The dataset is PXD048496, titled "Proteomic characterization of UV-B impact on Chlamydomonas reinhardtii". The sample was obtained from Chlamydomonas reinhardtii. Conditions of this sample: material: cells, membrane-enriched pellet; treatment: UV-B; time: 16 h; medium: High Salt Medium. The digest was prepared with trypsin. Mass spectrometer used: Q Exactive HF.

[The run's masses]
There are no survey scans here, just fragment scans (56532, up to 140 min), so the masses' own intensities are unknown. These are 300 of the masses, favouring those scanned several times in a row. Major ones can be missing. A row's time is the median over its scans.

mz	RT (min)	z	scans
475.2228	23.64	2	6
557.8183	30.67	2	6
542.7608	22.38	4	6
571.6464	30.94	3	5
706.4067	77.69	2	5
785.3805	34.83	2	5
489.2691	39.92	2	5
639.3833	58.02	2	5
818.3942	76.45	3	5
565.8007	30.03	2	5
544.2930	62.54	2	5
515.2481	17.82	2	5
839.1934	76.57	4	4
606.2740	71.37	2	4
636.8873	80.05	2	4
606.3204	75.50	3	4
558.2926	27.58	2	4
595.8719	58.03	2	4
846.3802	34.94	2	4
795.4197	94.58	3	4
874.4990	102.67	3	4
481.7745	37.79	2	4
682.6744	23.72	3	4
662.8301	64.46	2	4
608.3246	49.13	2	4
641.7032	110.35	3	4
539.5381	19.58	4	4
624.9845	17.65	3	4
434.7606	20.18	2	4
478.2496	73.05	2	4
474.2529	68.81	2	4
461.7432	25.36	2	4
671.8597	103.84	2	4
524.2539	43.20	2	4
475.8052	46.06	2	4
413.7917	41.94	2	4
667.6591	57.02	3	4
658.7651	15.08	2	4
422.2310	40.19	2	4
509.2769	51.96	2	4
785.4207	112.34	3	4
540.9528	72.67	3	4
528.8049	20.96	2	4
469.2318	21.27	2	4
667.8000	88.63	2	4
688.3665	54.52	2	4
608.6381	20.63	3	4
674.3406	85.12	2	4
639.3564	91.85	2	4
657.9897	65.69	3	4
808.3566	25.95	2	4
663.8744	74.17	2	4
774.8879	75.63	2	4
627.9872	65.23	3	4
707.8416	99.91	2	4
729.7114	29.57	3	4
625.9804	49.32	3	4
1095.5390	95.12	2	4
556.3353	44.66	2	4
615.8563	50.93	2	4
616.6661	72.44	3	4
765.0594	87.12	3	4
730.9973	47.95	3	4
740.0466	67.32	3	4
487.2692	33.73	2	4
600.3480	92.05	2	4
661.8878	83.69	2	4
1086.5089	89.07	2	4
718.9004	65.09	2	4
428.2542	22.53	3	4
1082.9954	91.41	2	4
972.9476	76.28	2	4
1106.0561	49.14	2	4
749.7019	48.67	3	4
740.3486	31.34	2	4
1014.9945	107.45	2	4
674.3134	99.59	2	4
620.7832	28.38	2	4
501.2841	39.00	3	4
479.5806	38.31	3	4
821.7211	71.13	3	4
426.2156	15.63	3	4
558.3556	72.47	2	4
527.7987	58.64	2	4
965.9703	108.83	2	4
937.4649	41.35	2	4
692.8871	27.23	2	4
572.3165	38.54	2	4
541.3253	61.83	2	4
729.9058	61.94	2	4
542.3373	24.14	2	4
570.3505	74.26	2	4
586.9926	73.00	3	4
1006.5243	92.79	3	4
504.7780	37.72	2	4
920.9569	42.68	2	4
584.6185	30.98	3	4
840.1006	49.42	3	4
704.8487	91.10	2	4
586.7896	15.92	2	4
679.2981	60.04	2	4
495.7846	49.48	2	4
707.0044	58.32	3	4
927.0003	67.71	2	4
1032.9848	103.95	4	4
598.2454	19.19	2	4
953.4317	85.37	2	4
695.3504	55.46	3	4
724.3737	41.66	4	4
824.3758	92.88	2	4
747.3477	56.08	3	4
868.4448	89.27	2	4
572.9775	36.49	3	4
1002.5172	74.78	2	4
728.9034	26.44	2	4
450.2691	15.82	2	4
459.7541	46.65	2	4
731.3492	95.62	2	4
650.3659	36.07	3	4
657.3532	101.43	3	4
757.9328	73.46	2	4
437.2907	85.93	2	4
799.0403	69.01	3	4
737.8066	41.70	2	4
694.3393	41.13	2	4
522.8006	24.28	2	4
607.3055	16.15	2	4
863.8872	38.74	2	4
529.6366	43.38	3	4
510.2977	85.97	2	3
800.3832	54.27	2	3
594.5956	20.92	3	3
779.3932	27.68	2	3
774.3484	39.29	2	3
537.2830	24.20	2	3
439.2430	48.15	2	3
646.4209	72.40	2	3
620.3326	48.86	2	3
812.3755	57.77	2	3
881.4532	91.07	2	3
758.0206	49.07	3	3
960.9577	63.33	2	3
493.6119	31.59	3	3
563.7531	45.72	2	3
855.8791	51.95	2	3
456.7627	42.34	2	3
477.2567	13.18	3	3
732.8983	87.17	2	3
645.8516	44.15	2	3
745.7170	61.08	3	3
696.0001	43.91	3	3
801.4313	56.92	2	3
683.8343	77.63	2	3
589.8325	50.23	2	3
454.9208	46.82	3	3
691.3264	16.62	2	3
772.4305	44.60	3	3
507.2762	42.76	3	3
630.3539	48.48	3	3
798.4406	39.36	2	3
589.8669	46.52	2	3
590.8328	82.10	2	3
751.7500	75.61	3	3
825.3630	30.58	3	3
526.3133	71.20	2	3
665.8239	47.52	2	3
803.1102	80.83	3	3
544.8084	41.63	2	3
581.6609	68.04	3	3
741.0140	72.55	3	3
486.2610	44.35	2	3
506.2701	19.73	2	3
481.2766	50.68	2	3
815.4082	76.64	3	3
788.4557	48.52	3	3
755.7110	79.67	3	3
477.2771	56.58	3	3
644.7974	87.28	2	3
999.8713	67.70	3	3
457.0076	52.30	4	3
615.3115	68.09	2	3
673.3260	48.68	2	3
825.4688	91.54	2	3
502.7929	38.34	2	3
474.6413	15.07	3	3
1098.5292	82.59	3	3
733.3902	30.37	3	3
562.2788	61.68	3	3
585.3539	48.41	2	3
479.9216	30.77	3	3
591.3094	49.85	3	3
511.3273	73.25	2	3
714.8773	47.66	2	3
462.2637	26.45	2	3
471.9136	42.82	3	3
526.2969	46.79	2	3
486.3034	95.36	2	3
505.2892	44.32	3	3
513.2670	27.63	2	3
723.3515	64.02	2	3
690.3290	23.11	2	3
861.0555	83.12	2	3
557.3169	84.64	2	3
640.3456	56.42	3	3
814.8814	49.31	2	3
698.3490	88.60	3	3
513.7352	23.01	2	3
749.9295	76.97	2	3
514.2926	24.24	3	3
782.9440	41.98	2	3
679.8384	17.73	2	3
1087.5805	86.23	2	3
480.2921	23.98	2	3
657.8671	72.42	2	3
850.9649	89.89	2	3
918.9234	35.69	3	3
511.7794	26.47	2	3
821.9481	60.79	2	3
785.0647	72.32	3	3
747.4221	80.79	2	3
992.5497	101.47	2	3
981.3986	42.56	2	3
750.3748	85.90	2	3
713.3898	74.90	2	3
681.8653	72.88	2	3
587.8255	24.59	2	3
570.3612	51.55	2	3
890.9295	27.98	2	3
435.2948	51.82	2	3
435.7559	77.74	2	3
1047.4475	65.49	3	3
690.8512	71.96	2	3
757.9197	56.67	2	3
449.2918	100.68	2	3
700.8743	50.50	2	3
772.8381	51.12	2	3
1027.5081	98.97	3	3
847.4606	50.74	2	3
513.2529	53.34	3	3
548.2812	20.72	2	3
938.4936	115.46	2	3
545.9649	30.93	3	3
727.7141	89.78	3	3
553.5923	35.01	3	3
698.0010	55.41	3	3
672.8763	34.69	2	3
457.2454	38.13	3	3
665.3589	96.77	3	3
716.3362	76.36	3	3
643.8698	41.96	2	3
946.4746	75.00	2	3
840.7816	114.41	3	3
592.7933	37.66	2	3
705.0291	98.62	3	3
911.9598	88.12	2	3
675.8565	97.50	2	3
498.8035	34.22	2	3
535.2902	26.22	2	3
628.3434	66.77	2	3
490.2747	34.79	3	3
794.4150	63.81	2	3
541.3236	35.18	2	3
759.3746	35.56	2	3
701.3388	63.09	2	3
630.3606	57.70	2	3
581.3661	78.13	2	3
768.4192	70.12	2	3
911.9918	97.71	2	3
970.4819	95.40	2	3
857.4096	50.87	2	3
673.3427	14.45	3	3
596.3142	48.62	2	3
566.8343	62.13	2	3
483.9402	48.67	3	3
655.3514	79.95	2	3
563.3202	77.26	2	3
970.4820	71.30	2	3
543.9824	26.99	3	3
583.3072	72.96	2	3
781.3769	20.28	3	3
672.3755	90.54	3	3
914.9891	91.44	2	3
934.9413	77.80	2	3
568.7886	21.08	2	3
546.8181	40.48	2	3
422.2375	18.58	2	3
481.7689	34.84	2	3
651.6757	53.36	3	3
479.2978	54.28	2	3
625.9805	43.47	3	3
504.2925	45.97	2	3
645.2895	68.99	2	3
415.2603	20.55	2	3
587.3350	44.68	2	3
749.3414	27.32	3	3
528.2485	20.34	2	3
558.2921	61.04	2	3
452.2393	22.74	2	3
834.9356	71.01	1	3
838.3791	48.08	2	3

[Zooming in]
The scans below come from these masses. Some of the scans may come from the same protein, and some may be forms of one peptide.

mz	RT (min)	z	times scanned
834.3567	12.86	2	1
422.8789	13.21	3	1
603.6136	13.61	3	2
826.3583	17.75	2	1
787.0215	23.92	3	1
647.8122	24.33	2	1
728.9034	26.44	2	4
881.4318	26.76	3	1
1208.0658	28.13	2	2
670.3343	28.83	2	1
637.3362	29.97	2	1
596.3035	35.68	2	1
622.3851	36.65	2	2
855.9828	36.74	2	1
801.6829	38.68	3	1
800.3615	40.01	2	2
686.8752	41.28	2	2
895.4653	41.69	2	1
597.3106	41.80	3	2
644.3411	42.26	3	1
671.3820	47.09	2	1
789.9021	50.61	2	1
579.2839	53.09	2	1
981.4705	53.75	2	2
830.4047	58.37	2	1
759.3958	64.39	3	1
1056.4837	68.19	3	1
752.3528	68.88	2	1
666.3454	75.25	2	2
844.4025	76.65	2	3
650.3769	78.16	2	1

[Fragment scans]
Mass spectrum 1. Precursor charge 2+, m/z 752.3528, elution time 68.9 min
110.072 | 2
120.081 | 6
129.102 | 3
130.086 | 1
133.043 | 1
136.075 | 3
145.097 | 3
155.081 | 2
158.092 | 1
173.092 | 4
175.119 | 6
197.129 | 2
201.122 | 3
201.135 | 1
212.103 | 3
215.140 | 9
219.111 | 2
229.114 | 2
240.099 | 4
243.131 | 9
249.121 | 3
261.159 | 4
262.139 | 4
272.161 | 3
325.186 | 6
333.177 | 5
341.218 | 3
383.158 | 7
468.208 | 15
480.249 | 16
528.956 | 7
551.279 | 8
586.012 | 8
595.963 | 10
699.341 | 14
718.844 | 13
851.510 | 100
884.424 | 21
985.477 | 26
Peptide: LEFETDAFAFADK
Assignment confidence: 99%
Other contenders: n/a
Source protein: TPM domain-containing protein (CHLRE_03g182150v5, A8JH60)
Marked peaks: imm F = 120.08, y1-H2O+ = 129.10, y1-NH3+ = 130.09, a2+ = 215.14, b2+ = 243.13, y2+ = 262.14, y3+ = 333.18, y4+ = 480.25, y5+ = 551.28, y8+ = 884.42, y9+ = 985.48

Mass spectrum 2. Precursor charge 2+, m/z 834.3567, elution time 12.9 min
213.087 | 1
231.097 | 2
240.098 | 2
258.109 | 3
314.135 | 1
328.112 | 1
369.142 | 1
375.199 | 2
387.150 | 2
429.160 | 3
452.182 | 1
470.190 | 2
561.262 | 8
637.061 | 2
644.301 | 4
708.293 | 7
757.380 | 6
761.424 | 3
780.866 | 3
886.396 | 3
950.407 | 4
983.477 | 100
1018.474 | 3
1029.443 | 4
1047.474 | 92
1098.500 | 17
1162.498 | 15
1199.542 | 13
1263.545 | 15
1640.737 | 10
Peptide: SSTETDPELM[+15.9949]GEAER
Assignment confidence: 99%
Other contenders: n/a
Source protein: Uncharacterized protein (CHLRE_07g315150v5, A8I686)
Marked peaks: int. DP = 213.09, int. TE = 231.10, b3-H2O+ = 258.11, int. TDP = 314.14, y3+ = 375.20, b4-H2O+ = 387.15, y5+ = 561.26, y6+ = 708.29, y7-CH4SO+ = 757.38, y8+ = 950.41, y9-CH4SO+ = 983.48, y9+ = 1047.47, y10-CH4SO+ = 1098.50, y10+ = 1162.50, y11-CH4SO+ = 1199.54, y11+ = 1263.55

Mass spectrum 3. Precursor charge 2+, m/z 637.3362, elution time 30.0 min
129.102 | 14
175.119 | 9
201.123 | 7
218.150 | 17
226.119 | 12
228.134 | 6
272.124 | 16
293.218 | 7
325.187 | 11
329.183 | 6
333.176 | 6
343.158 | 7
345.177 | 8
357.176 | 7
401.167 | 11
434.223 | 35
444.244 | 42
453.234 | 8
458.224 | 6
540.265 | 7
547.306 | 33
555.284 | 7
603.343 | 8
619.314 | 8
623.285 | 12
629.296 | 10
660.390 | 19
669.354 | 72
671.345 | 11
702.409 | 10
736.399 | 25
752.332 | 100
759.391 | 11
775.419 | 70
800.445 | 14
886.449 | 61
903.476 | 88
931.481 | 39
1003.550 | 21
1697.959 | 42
Peptide: EAAVQDIITDAK
Assignment confidence: 99%
Other contenders: n/a
Source protein: Uncharacterized protein (CHLRE_17g734500v5, A8IW47)
Marked peaks: y1-H2O+ = 129.10, y2-NH3+ = 201.12, y2+ = 218.15, b3+ = 272.12, y3+ = 333.18, int. VQD = 343.16, int. QDI = 357.18, y4+ = 434.22, y5+ = 547.31, y6+ = 660.39, y7+ = 775.42, y8-NH3+ = 886.45, y8+ = 903.48

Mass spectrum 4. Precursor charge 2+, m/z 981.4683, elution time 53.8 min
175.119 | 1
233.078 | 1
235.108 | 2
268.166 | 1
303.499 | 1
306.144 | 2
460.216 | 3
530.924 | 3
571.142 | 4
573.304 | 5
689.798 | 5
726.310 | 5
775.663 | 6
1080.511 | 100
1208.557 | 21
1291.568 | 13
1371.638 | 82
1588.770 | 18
Peptide: YAAATLYQPGVTYSD[-18.0106]GFR
Assignment confidence: 30%
Other contenders: YAAATLYQPGVTYS[-18.0106]DGFR (prob. 10%)
Too few site-determining ions to place the modification firmly.
Source protein: Uncharacterized protein (CHLRE_12g536800v5, A8IVH2), if the peptide is right
Marked peaks for the first candidate: y1+ = 175.12, b2+ = 235.11, b3+ = 306.14, b5-H2O+ = 460.22, b6-H2O+ = 573.30, y10+ = 1080.51, y11+ = 1208.56, y12+ = 1371.64

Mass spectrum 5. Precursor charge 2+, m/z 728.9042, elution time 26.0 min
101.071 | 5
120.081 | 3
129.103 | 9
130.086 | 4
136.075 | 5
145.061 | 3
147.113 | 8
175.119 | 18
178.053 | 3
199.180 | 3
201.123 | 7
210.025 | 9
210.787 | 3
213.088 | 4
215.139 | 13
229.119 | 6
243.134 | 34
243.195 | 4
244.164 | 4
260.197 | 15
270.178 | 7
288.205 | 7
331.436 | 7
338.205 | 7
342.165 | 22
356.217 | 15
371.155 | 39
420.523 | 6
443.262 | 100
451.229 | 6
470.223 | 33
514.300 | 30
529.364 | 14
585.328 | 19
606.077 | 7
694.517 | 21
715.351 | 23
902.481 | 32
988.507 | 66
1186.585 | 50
Peptide: ELLLSSSAAAAPGAAK
Assignment confidence: 90%
Other contenders: n/a
Source protein: Uncharacterized protein (CHLRE_01g022500v5, A8HPY0)
Marked peaks: y1-H2O+ = 129.10, y1-NH3+ = 130.09, y1+ = 147.11, y2-NH3+ = 201.12, a2+ = 215.14, b2+ = 243.13, b3-H2O+ = 338.21, b3+ = 356.22, y5+ = 443.26, y6+ = 514.30, y12+ = 988.51

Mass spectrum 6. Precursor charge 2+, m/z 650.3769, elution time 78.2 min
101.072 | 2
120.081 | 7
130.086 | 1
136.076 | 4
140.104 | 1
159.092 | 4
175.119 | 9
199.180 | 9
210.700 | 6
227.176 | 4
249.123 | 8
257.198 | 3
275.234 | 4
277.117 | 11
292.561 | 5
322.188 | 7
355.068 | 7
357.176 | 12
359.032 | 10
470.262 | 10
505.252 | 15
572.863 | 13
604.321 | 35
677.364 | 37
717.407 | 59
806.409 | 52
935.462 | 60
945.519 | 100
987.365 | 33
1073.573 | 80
Peptide: LLQDLLVQAMR
Assignment confidence: 99%
Other contenders: n/a
Source protein: Uncharacterized protein (CHLRE_17g734500v5, A8IW47)
Marked peaks: imm Q = 101.07, y1+ = 175.12, a2+ = 199.18, b2+ = 227.18, int. LQD = 357.18, b4+ = 470.26, y4+ = 505.25, y5+ = 604.32, y6+ = 717.41, y8+ = 945.52, y9+ = 1073.57

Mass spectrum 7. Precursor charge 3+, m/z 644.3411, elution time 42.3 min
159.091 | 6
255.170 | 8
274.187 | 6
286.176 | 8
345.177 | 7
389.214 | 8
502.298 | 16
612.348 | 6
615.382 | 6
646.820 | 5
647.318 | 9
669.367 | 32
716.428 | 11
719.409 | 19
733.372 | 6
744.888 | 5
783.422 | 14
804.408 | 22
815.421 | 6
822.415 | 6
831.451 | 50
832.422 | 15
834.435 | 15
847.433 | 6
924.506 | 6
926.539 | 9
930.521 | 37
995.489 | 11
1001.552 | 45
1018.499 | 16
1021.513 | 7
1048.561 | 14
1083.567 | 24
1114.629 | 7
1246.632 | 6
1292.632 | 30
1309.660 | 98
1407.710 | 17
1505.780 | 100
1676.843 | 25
Peptide: [+27.9949]-LLGNPVPEAPVRNEQNR
Assignment confidence: 35%
Other contenders: n/a
Source protein: TPM domain-containing protein (CHLRE_03g182150v5, A8JH60), if the peptide is right
Marked peaks: b2+ = 255.17, y11-NH3++ = 646.82, b7+ = 719.41, y13-NH3++ = 744.89, y9+ = 1083.57, y11-NH3+ = 1292.63, y11+ = 1309.66, y13+ = 1505.78, y15+ = 1676.84

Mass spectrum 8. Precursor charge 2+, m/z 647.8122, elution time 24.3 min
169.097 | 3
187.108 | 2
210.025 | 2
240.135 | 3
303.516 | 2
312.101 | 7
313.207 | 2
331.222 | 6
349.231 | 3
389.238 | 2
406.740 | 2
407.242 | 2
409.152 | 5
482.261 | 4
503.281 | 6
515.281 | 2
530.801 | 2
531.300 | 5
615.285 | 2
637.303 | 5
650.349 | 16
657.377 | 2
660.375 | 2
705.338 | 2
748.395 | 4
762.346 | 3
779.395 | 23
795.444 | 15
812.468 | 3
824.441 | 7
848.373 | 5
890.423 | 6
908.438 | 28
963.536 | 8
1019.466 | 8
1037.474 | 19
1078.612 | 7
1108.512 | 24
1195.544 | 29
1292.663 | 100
Peptide: VSAEEEFNLEK
Assignment confidence: 99%
Other contenders: n/a
Source protein: Uncharacterized protein (CHLRE_17g734500v5, A8IW47)
Marked peaks: b2-H2O+ = 169.10, b2+ = 187.11, b3-H2O+ = 240.14, y3+ = 389.24, y4+ = 503.28, y5+ = 650.35, y6+ = 779.40, y7-H2O+ = 890.42, y7+ = 908.44, b9+ = 1019.47, y8+ = 1037.47, y9+ = 1108.51, y10+ = 1195.54

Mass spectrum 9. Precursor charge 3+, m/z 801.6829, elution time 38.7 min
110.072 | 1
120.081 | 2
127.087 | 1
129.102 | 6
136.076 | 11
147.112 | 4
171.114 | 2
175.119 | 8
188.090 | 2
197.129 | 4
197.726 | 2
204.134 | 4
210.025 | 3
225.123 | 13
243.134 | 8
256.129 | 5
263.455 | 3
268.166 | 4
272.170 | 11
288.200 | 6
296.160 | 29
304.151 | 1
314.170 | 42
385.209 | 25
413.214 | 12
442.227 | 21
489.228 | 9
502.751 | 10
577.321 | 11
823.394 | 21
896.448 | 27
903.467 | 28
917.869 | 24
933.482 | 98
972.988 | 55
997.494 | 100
Peptide: [+27.9949]-LTAAGEYGYYC[+57.0215]EPHQGAGM[+15.9949]VGK
Assignment confidence: 40%
Other contenders: n/a
Source protein: Plastocyanin, chloroplastic (PETE, P18068), if the peptide is right
Marked peaks: imm H = 110.07, y1-H2O+ = 129.10, imm Y = 136.08, y1+ = 147.11, y2+ = 204.13, b2-H2O+ = 225.12, b2+ = 243.13, b3-H2O+ = 296.16, b3+ = 314.17, b4+ = 385.21, b5+ = 442.23, y10-CH4SO+ = 933.48, y10+ = 997.49

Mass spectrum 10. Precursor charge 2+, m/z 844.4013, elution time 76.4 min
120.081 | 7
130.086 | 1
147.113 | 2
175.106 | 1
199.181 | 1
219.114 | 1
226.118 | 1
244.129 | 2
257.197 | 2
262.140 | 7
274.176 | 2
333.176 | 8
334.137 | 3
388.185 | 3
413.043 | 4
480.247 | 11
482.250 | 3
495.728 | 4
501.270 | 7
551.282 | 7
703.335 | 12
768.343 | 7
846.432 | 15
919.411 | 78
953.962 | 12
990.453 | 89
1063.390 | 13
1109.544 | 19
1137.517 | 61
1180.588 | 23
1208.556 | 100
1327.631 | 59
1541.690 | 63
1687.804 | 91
Relative to scan 1, the neutral mass is about 184.10 Da heavier. The peaks in common include that scan's y2+, y3+, y4+ and y5+.
Peptide: [+27.9949]-RLEFETDAFAFADK
Assignment confidence: 55%
Other contenders: n/a
Source protein: TPM domain-containing protein (CHLRE_03g182150v5, A8JH60), if the peptide is right
Marked peaks: imm F = 120.08, y1-NH3+ = 130.09, y1+ = 147.11, int. AF = 219.11, y2-H2O+ = 244.13, y2+ = 262.14, y3+ = 333.18, int. DAF = 334.14, y4+ = 480.25, b8++ = 495.73, y5+ = 551.28, b5+ = 703.34, b7+ = 919.41, b8+ = 990.45, b9+ = 1137.52, b10+ = 1208.56, b13+ = 1541.69, precursor+ = 1687.80

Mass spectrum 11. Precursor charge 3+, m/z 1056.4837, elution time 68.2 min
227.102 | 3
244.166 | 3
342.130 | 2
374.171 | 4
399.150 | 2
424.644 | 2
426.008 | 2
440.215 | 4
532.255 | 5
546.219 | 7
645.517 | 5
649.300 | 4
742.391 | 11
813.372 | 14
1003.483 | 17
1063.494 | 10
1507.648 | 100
Peptide: GDPEFPVAPGTTYQSLPEDYTC[+57.0215]PIC[+57.0215]GAPK
Assignment confidence: 90%
Other contenders: n/a
Source protein: Uncharacterized protein (CHLRE_07g315150v5, A8I686)
Marked peaks: int. PE = 227.10, y2+ = 244.17, int. DPE = 342.13, int. PEF = 374.17, b4+ = 399.15, y5+ = 532.26, b5+ = 546.22, y7+ = 742.39, b8+ = 813.37, y9+ = 1003.48, y13+ = 1507.65

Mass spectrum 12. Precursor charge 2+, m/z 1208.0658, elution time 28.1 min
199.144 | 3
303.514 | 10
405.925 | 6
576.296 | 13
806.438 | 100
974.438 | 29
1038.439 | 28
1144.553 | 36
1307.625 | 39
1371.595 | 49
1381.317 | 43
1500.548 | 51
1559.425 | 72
Peptide: VVAGFAENQQYGLGGNSM[+15.9949]TEAQK
Assignment confidence: 60%
Other contenders: n/a
Source protein: Uncharacterized protein (CHLRE_07g315150v5, A8I686), if the peptide is right
Marked peaks: b2+ = 199.14, y5+ = 576.30, y10+ = 1038.44, y12-CH4SO+ = 1144.55, y13-CH4SO+ = 1307.63, y13+ = 1371.60

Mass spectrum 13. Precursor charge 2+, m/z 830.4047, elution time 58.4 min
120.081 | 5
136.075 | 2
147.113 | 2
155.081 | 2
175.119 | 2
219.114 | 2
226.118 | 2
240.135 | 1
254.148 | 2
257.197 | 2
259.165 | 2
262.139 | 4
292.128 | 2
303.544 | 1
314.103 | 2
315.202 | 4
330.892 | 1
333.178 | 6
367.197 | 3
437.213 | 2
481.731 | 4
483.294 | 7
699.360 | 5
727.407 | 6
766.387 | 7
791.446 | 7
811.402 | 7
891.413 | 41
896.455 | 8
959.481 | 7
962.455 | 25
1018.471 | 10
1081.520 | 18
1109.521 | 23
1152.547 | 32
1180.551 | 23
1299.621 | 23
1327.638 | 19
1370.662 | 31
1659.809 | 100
Peptide: RLEFETDAFAFADK
Assignment confidence: 99%
Other contenders: n/a
Source protein: TPM domain-containing protein (CHLRE_03g182150v5, A8JH60)
Marked peaks: imm F = 120.08, y1+ = 147.11, y2+ = 262.14, y3+ = 333.18, b7-H2O++ = 437.21, b8++ = 481.73, b7+ = 891.41, b8+ = 962.46, b9+ = 1109.52, b10+ = 1180.55, b11+ = 1327.64

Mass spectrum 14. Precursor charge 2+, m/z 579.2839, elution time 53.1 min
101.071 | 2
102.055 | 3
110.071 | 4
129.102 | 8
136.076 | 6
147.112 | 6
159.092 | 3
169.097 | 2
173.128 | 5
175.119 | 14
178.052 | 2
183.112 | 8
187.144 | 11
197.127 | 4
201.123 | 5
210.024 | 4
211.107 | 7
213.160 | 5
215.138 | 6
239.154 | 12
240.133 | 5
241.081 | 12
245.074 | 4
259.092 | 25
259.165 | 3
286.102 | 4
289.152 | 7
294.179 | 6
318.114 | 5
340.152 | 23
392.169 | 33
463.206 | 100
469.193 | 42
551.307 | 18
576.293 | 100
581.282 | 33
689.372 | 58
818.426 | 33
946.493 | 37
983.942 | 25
Peptide: [-17.0265]-QVEELIAGC[+57.0215]R
Assignment confidence: 99%
Other contenders: n/a
Source protein: NADP-dependent oxidoreductase domain-containing protein (CHLRE_10g432900v5, A0A2K3D9Z5)
Marked peaks: imm Q = 101.07, imm E = 102.06, y1+ = 175.12, a2+ = 183.11, b2+ = 211.11, int. EE-H2O = 241.08, int. EE = 259.09, b3+ = 340.15, y3+ = 392.17, y4+ = 463.21, b4+ = 469.19, y5+ = 576.29, y6+ = 689.37, y7+ = 818.43

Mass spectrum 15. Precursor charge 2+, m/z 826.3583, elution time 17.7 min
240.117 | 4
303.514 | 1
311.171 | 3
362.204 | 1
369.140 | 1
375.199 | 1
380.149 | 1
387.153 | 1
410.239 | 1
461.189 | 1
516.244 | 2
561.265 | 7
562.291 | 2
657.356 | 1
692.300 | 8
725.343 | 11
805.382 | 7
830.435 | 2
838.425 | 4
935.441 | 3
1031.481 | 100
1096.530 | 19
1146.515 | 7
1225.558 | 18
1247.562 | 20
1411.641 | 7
Compared with scan 2, this peptide measures about 16.00 Da lighter. Recurring here: that scan's y3+ and y5+. Shifted by that mass: scan 2's y6+ to 692.30, y9+ to 1031.48, y10+ to 1146.52, y11+ to 1247.56.
Peptide: SSTETDPELMGEAER
Assignment confidence: 99%
Other contenders: n/a
Source protein: Uncharacterized protein (CHLRE_07g315150v5, A8I686)
Marked peaks: y3+ = 375.20, b4-H2O+ = 387.15, y9++ = 516.24, y5+ = 561.27, y6+ = 692.30, y7+ = 805.38, y9+ = 1031.48, y10+ = 1146.52, y11+ = 1247.56

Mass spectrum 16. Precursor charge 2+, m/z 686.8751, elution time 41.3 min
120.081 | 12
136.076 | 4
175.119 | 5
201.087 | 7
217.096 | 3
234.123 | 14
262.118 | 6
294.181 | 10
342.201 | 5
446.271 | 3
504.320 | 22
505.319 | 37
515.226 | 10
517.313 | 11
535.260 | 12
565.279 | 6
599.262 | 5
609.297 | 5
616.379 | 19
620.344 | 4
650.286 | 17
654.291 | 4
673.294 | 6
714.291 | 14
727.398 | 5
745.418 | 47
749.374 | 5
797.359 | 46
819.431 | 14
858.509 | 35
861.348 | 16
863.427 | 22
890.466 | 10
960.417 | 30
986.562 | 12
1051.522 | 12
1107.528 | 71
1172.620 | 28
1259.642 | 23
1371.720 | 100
Peptide: ISGEQLEVAIASR
Assignment confidence: 99%
Other contenders: n/a
Source protein: Uncharacterized protein (CHLRE_02g142800v5, A8J0Q8)
Marked peaks: y1+ = 175.12, int. LEV = 342.20, y4+ = 446.27, y5+ = 517.31, y6+ = 616.38, y7-H2O+ = 727.40, y7+ = 745.42, y8+ = 858.51, y9+ = 986.56, y11+ = 1172.62, y12+ = 1259.64

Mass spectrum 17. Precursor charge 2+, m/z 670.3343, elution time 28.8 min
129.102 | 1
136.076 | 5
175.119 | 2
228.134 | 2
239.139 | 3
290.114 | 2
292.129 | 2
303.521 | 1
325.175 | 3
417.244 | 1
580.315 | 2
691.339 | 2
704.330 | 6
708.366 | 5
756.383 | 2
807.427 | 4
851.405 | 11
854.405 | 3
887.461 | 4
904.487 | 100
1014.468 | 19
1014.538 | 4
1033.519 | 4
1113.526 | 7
Peptide: GSYQPVQYLER
Assignment confidence: 99%
Other contenders: n/a
Source protein: Uncharacterized protein (CHLRE_06g278221v5, A0A2K3DP79)
Marked peaks: imm Y = 136.08, y1+ = 175.12, int. VQ = 228.13, b3-H2O+ = 290.11, int. YQ = 292.13, y3+ = 417.24, y4+ = 580.32, y5-NH3+ = 691.34, y5+ = 708.37, y6+ = 807.43, y7-NH3+ = 887.46, y7+ = 904.49, y8-H2O+ = 1014.54

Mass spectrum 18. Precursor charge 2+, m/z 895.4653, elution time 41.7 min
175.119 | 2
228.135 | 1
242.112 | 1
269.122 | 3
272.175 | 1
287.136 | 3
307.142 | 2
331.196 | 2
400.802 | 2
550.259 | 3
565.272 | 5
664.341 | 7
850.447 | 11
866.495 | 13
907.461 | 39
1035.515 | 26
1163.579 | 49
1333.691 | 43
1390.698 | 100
Peptide: ATNLGGLQQGSVVNFER
Assignment confidence: 99%
Other contenders: n/a
Source protein: Lumazine-binding domain-containing protein (CHLRE_06g296600v5, A8IPC9)
Marked peaks: y1+ = 175.12, int. NL = 228.14, b3-H2O+ = 269.12, b3+ = 287.14, y4+ = 565.27, y5+ = 664.34, y7+ = 850.45, y8+ = 907.46, y9+ = 1035.52, y10+ = 1163.58, y12+ = 1333.69, y13+ = 1390.70

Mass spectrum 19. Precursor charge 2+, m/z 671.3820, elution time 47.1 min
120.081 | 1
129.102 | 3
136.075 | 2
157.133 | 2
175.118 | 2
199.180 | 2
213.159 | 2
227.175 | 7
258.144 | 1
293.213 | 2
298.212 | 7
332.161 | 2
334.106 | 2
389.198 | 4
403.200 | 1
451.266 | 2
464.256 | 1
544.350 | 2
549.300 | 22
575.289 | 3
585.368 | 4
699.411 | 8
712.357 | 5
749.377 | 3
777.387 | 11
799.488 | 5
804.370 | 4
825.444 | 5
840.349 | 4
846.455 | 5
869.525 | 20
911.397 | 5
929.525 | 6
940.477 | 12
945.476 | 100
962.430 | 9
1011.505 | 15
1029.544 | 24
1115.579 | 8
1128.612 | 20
Peptide: LLAVPAPGGDLYR
Assignment confidence: 98%
Other contenders: n/a
Source protein: Uncharacterized protein (CHLRE_10g442000v5, A0A2K3DAK5)
Marked peaks: imm Y = 136.08, y1+ = 175.12, a2+ = 199.18, b2+ = 227.18, b3+ = 298.21, y6-NH3++ = 332.16, y7++ = 389.20, y3+ = 451.27, y7+ = 777.39, y9+ = 945.48, y11+ = 1115.58
Probably co-isolated: AIM[+15.9949]ADLYPSFAK, 2+, precursor 671.84. Ions: b4+ = 403.20, y5+ = 549.30, y7+ = 825.44, y8+ = 940.48, y9+ = 1011.51

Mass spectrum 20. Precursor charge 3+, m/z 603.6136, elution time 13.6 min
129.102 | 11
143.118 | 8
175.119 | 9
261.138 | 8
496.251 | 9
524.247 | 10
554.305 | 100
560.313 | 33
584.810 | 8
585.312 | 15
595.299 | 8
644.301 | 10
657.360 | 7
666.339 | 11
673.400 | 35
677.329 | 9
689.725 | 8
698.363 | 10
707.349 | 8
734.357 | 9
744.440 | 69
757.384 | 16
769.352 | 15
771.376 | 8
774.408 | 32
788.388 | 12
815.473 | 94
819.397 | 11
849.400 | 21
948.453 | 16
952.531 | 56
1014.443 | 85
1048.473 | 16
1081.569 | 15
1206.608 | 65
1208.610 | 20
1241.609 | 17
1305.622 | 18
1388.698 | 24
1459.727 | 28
Peptide: M[+15.9949]SDAGYSEHAALGTVQR
Assignment confidence: 99%
Other contenders: n/a
Source protein: 2-isopropylmalate synthase (CHLRE_06g258733v5, A0A2K3DMI3)
Marked peaks: y1+ = 175.12, y5+ = 560.31, y11++ = 584.81, y12++ = 666.34, y6+ = 673.40, y7+ = 744.44, y8+ = 815.47, y9+ = 952.53, y10+ = 1081.57, y13+ = 1388.70, y14+ = 1459.73

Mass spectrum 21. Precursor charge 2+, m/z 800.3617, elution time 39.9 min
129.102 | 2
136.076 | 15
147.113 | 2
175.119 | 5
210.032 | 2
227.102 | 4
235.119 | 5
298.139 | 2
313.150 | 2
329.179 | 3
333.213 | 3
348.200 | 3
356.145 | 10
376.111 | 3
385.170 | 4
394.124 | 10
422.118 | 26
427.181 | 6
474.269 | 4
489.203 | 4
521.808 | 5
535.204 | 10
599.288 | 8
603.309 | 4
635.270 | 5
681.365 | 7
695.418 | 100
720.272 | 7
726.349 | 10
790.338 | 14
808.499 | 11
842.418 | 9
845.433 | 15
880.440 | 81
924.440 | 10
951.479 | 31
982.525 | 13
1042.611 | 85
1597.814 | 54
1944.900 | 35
Peptide: [+27.9949]-DDYLNAPGETYSVK
Assignment confidence: 35%
Other contenders: n/a
Source protein: Plastocyanin, chloroplastic (PETE, P18068), if the peptide is right
Marked peaks: y1-H2O+ = 129.10, imm Y = 136.08, y1+ = 147.11, y3+ = 333.21, int. PGET = 385.17, a3+ = 394.12, b3+ = 422.12, b4+ = 535.20, int. PGETYS = 635.27, y8+ = 880.44, y9+ = 951.48

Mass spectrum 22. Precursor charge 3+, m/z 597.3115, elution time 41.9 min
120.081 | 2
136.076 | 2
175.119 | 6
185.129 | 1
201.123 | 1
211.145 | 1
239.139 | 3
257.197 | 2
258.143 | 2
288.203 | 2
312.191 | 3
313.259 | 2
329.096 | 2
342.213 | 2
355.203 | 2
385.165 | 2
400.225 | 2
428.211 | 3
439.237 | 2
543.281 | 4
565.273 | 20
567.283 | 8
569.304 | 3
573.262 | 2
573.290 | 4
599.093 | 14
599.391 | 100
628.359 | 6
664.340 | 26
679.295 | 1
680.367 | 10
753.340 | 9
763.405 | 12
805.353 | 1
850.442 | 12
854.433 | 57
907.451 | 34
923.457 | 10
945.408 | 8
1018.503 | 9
The same neutral mass as scan 18, in a different charge state and at about the same time. Shared peaks include that scan's y1+, y4+, y5+ and y7+.
Peptide: ATNLGGLQQGSVVNFER
Assignment confidence: 90%
Other contenders: n/a
Source protein: Lumazine-binding domain-containing protein (CHLRE_06g296600v5, A8IPC9)
Marked peaks: imm F = 120.08, y1+ = 175.12, y4+ = 565.27, y10-H2O++ = 573.29, y5+ = 664.34, y6+ = 763.41, y7+ = 850.44, b10-NH3+ = 923.46, y9-NH3+ = 1018.50

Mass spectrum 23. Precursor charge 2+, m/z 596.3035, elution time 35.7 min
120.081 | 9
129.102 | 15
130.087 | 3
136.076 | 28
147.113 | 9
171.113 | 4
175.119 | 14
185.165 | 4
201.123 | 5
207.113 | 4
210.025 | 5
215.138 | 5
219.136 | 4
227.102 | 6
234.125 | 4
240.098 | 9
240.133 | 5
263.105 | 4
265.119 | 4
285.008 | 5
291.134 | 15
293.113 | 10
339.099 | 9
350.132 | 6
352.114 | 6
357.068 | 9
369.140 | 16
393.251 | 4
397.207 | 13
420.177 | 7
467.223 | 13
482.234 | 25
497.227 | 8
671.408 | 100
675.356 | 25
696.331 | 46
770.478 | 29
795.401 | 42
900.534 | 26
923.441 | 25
Peptide: [-17.0265]-QTALVVDSGYR
Assignment confidence: 90%
Other contenders: n/a
Source protein: Actin-related protein (CHLRE_06g249200v5, A0A2K3DLT7)
Marked peaks: imm Y = 136.08, y1+ = 175.12, b4+ = 397.21, y4+ = 482.23, y6+ = 696.33, y7+ = 795.40

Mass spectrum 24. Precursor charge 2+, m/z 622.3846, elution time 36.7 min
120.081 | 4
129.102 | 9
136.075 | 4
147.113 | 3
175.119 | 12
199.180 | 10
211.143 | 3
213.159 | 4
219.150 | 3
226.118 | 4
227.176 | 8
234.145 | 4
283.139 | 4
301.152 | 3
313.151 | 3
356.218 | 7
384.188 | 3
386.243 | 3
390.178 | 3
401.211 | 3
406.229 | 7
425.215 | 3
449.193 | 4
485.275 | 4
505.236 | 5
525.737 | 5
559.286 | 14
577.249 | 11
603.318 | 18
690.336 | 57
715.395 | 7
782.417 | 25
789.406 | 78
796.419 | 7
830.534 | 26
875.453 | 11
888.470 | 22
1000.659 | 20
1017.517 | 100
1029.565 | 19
Peptide: DKGLLLVVTASK
Assignment confidence: 90%
Other contenders: n/a
Source protein: TPM domain-containing protein (CHLRE_03g182150v5, A8JH60)
Marked peaks: y1-H2O+ = 129.10, y1+ = 147.11, b2-H2O+ = 226.12, y2+ = 234.15, b3-H2O+ = 283.14, b3+ = 301.15, y4+ = 406.23, y8+ = 830.53

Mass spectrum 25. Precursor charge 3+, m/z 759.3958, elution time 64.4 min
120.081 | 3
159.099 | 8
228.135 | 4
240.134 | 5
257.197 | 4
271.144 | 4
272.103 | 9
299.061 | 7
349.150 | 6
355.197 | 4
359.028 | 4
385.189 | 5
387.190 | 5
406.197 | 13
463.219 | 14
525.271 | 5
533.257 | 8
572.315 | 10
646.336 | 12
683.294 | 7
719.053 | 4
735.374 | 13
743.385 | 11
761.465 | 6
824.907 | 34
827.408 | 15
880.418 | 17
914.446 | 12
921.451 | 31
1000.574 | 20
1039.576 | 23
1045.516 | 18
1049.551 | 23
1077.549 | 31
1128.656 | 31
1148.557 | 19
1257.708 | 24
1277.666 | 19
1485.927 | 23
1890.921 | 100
Peptide: VSAEEEFNLEKLQLLEQEK
Assignment confidence: 90%
Other contenders: n/a
Source protein: Uncharacterized protein (CHLRE_17g734500v5, A8IW47)
Marked peaks: imm F = 120.08, b3-H2O+ = 240.13, b4+ = 387.19, y4+ = 533.26, y5+ = 646.34, y8+ = 1000.57, y17++ = 1045.52, y9+ = 1128.66, y10+ = 1257.71

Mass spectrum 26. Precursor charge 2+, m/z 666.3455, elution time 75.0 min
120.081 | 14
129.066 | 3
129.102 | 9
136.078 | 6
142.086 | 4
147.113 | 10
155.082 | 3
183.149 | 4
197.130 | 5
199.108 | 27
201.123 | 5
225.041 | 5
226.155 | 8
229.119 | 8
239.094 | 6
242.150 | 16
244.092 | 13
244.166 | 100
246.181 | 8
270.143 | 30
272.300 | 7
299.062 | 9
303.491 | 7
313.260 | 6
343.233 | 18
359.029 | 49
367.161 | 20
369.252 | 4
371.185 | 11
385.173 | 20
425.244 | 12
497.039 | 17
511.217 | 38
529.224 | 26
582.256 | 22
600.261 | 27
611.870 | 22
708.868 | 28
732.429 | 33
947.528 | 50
Peptide: [+27.9949]-LGADSGALEFVPK
Assignment confidence: 90%
Other contenders: n/a
Source protein: Plastocyanin, chloroplastic (PETE, P18068)
Marked peaks: imm F = 120.08, int. GA = 129.07, y1-H2O+ = 129.10, b1+ = 142.09, y1+ = 147.11, int. VP = 197.13, b2+ = 199.11, y2-H2O+ = 226.16, a3+ = 242.15, int. GAD = 244.09, y2+ = 244.17, b3+ = 270.14, y3+ = 343.23, b4-H2O+ = 367.16, b4+ = 385.17, b6-H2O+ = 511.22, b6+ = 529.22, b7-H2O+ = 582.26, b7+ = 600.26, y6+ = 732.43, y9+ = 947.53

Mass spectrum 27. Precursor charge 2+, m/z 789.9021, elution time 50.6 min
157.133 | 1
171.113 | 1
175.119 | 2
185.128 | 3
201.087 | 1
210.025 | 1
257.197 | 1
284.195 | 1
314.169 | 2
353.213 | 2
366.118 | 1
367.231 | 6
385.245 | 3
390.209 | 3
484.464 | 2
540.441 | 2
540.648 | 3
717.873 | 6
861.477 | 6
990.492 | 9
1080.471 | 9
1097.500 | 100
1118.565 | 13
Peptide: IAEFQEEVQSLASK
Assignment confidence: 90%
Other contenders: n/a
Source protein: Uncharacterized protein (CHLRE_01g032750v5, A8HQP3)
Marked peaks: a2+ = 157.13, b2+ = 185.13, b3+ = 314.17, y8+ = 861.48, y9+ = 990.49, y10+ = 1118.57

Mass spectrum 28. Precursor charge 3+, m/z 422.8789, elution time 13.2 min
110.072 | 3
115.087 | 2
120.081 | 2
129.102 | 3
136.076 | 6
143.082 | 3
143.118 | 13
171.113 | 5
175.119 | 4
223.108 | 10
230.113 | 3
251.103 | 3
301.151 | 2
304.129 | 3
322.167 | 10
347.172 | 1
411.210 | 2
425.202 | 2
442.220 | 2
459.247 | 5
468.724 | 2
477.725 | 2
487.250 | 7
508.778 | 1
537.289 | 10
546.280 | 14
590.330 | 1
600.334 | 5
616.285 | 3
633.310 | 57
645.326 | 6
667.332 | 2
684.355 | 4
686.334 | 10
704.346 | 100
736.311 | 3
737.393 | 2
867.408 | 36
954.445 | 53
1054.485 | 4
Peptide: AVAASYASSHFR
Assignment confidence: 99%
Other contenders: n/a
Source protein: Uncharacterized protein (CHLRE_06g278221v5, A0A2K3DP79)
Marked peaks: imm H = 110.07, int. AA-CO = 115.09, imm F = 120.08, imm Y = 136.08, int. AA = 143.08, a2+ = 143.12, b2+ = 171.11, y1+ = 175.12, int. SY-CO = 223.11, int. AAS = 230.11, int. SY = 251.10, y7-H2O++ = 425.20, y3-NH3+ = 442.22, y3+ = 459.25, y8-H2O++ = 468.72, y8++ = 477.73, y4+ = 546.28, y5-NH3+ = 616.29, y5+ = 633.31, y6-H2O+ = 686.33, y6+ = 704.35, y7+ = 867.41, y8+ = 954.45

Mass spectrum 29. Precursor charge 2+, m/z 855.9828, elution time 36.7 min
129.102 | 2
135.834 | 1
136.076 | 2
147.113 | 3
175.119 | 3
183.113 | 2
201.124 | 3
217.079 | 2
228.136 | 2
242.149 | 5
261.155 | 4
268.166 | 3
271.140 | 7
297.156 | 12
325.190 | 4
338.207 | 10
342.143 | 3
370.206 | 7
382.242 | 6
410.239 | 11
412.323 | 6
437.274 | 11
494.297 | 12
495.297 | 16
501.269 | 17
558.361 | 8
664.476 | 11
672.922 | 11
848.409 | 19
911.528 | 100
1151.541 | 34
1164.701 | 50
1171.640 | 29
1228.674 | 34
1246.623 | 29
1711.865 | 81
Peptide: LAGAAVGM[+15.9949]LPAGQAGLAVK
Assignment confidence: 90%
Other contenders: n/a
Source protein: Uncharacterized protein (CHLRE_02g142246v5, A0A2K3E4D9)
Marked peaks: y1-H2O+ = 129.10, y1+ = 147.11, int. AVG = 228.14, b3+ = 242.15, int. AGAA = 271.14, int. QAGL = 370.21, y6+ = 558.36, y10+ = 911.53, y12+ = 1171.64, y13+ = 1228.67

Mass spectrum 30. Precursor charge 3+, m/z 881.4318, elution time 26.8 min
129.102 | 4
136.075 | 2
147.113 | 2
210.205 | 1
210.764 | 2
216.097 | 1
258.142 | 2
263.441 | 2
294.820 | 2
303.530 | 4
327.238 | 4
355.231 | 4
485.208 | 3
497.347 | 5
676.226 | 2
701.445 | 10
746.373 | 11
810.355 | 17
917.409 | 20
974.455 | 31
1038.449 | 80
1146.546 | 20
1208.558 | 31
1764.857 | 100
Peptide: VKVVAGFAENQQYGLGGNSM[+15.9949]TEAQK
Assignment confidence: 90%
Other contenders: n/a
Source protein: Uncharacterized protein (CHLRE_07g315150v5, A8I686)
Marked peaks: y1-H2O+ = 129.10, imm Y = 136.08, y1+ = 147.11, y2-NH3+ = 258.14, b3+ = 327.24, b5+ = 497.35, b7+ = 701.45, b14++ = 746.37, y7+ = 810.36, y10-CH4SO+ = 974.46, y10+ = 1038.45, y12+ = 1208.56

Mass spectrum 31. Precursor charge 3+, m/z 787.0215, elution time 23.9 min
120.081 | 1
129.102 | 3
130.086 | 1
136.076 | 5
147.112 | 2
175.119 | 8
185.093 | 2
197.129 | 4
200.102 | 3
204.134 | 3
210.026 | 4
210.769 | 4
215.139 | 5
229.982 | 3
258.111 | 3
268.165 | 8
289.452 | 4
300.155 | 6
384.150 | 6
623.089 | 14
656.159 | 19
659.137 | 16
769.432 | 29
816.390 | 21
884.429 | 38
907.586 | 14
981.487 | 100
Peptide: LTAAGEYGYYC[+57.0215]EPHQGAGMVGK
Assignment confidence: 60%
Other contenders: n/a
Source protein: Plastocyanin, chloroplastic (PETE, P18068), if the peptide is right
Marked peaks: y1-H2O+ = 129.10, y1-NH3+ = 130.09, imm Y = 136.08, y1+ = 147.11, b2-H2O+ = 197.13, int. AAG = 200.10, y2+ = 204.13, b2+ = 215.14, b3-H2O+ = 268.17, y9+ = 884.43, y10+ = 981.49

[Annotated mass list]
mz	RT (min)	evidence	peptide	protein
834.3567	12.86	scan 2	SSTETDPELM[+15.9949]GEAER	Uncharacterized protein (A8I686)
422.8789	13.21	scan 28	AVAASYASSHFR	Uncharacterized protein (A0A2K3DP79)
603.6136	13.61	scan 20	M[+15.9949]SDAGYSEHAALGTVQR	2-isopropylmalate synthase (A0A2K3DMI3)
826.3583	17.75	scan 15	SSTETDPELMGEAER	Uncharacterized protein (A8I686)
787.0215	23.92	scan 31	LTAAGEYGYYC[+57.0215]EPHQGAGMVGK (uncertain)	PETE, if the peptide is right
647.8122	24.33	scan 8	VSAEEEFNLEK	Uncharacterized protein (A8IW47)
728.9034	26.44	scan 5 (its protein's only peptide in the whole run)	ELLLSSSAAAAPGAAK	Uncharacterized protein (A8HPY0) (rests on one peptide)
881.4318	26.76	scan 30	VKVVAGFAENQQYGLGGNSM[+15.9949]TEAQK	Uncharacterized protein (A8I686)
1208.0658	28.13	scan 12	VVAGFAENQQYGLGGNSM[+15.9949]TEAQK (uncertain)	Uncharacterized protein (A8I686), if the peptide is right
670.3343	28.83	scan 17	GSYQPVQYLER	Uncharacterized protein (A0A2K3DP79)
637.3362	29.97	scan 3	EAAVQDIITDAK	Uncharacterized protein (A8IW47)
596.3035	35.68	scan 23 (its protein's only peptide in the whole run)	[-17.0265]-QTALVVDSGYR	Actin-related protein (A0A2K3DLT7) (rests on one peptide)
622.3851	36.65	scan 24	DKGLLLVVTASK	TPM domain-containing protein (A8JH60)
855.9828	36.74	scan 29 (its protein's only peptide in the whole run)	LAGAAVGM[+15.9949]LPAGQAGLAVK	Uncharacterized protein (A0A2K3E4D9) (rests on one peptide)
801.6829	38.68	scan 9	[+27.9949]-LTAAGEYGYYC[+57.0215]EPHQGAGM[+15.9949]VGK (only a guess)	PETE, if the peptide is right
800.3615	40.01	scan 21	[+27.9949]-DDYLNAPGETYSVK (only a guess)	PETE, if the peptide is right
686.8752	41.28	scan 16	ISGEQLEVAIASR	Uncharacterized protein (A8J0Q8)
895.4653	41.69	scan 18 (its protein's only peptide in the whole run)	ATNLGGLQQGSVVNFER	Lumazine-binding domain-containing protein (A8IPC9) (rests on one peptide)
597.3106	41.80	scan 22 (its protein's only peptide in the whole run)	ATNLGGLQQGSVVNFER	Lumazine-binding domain-containing protein (A8IPC9) (rests on one peptide)
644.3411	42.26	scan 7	[+27.9949]-LLGNPVPEAPVRNEQNR (only a guess)	TPM domain-containing protein (A8JH60), if the peptide is right
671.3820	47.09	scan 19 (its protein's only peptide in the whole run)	LLAVPAPGGDLYR	Uncharacterized protein (A0A2K3DAK5) (rests on one peptide)
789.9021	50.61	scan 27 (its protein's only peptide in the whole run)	IAEFQEEVQSLASK	Uncharacterized protein (A8HQP3) (rests on one peptide)
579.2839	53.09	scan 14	[-17.0265]-QVEELIAGC[+57.0215]R	NADP-dependent oxidoreductase domain-containing protein (A0A2K3D9Z5)
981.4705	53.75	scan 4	YAAATLYQPGVTYSD[-18.0106]GFR (only a guess)	Uncharacterized protein (A8IVH2), if the peptide is right
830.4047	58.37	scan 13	RLEFETDAFAFADK	TPM domain-containing protein (A8JH60)
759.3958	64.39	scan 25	VSAEEEFNLEKLQLLEQEK	Uncharacterized protein (A8IW47)
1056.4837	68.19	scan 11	GDPEFPVAPGTTYQSLPEDYTC[+57.0215]PIC[+57.0215]GAPK	Uncharacterized protein (A8I686)
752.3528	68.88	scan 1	LEFETDAFAFADK	TPM domain-containing protein (A8JH60)
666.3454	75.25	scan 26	[+27.9949]-LGADSGALEFVPK	PETE
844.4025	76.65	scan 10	[+27.9949]-RLEFETDAFAFADK (uncertain)	TPM domain-containing protein (A8JH60), if the peptide is right
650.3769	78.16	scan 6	LLQDLLVQAMR	Uncharacterized protein (A8IW47)

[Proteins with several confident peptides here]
- Scans 1, 13 and 24: 3 peptides of TPM domain-containing protein (CHLRE_03g182150v5, A8JH60). These scans cover residues 115-128 and 142-153 of its 263 residues. Scans 7 and 10 may belong here too.
- Scans 2, 11, 15 and 30: 3 peptides of Uncharacterized protein (CHLRE_07g315150v5, A8I686). These scans cover residues 38-52, 88-116 and 123-147 of its 169 residues. Scan 12 may belong here too.
- Scans 3, 6, 8 and 25: 4 peptides of Uncharacterized protein (CHLRE_17g734500v5, A8IW47). These scans cover residues 30-48, 86-97 and 113-123 of its 232 residues.
- Scans 17 and 28: 2 peptides of Uncharacterized protein (CHLRE_06g278221v5, A0A2K3DP79). These scans cover residues 396-406 and 576-587 of its 912 residues.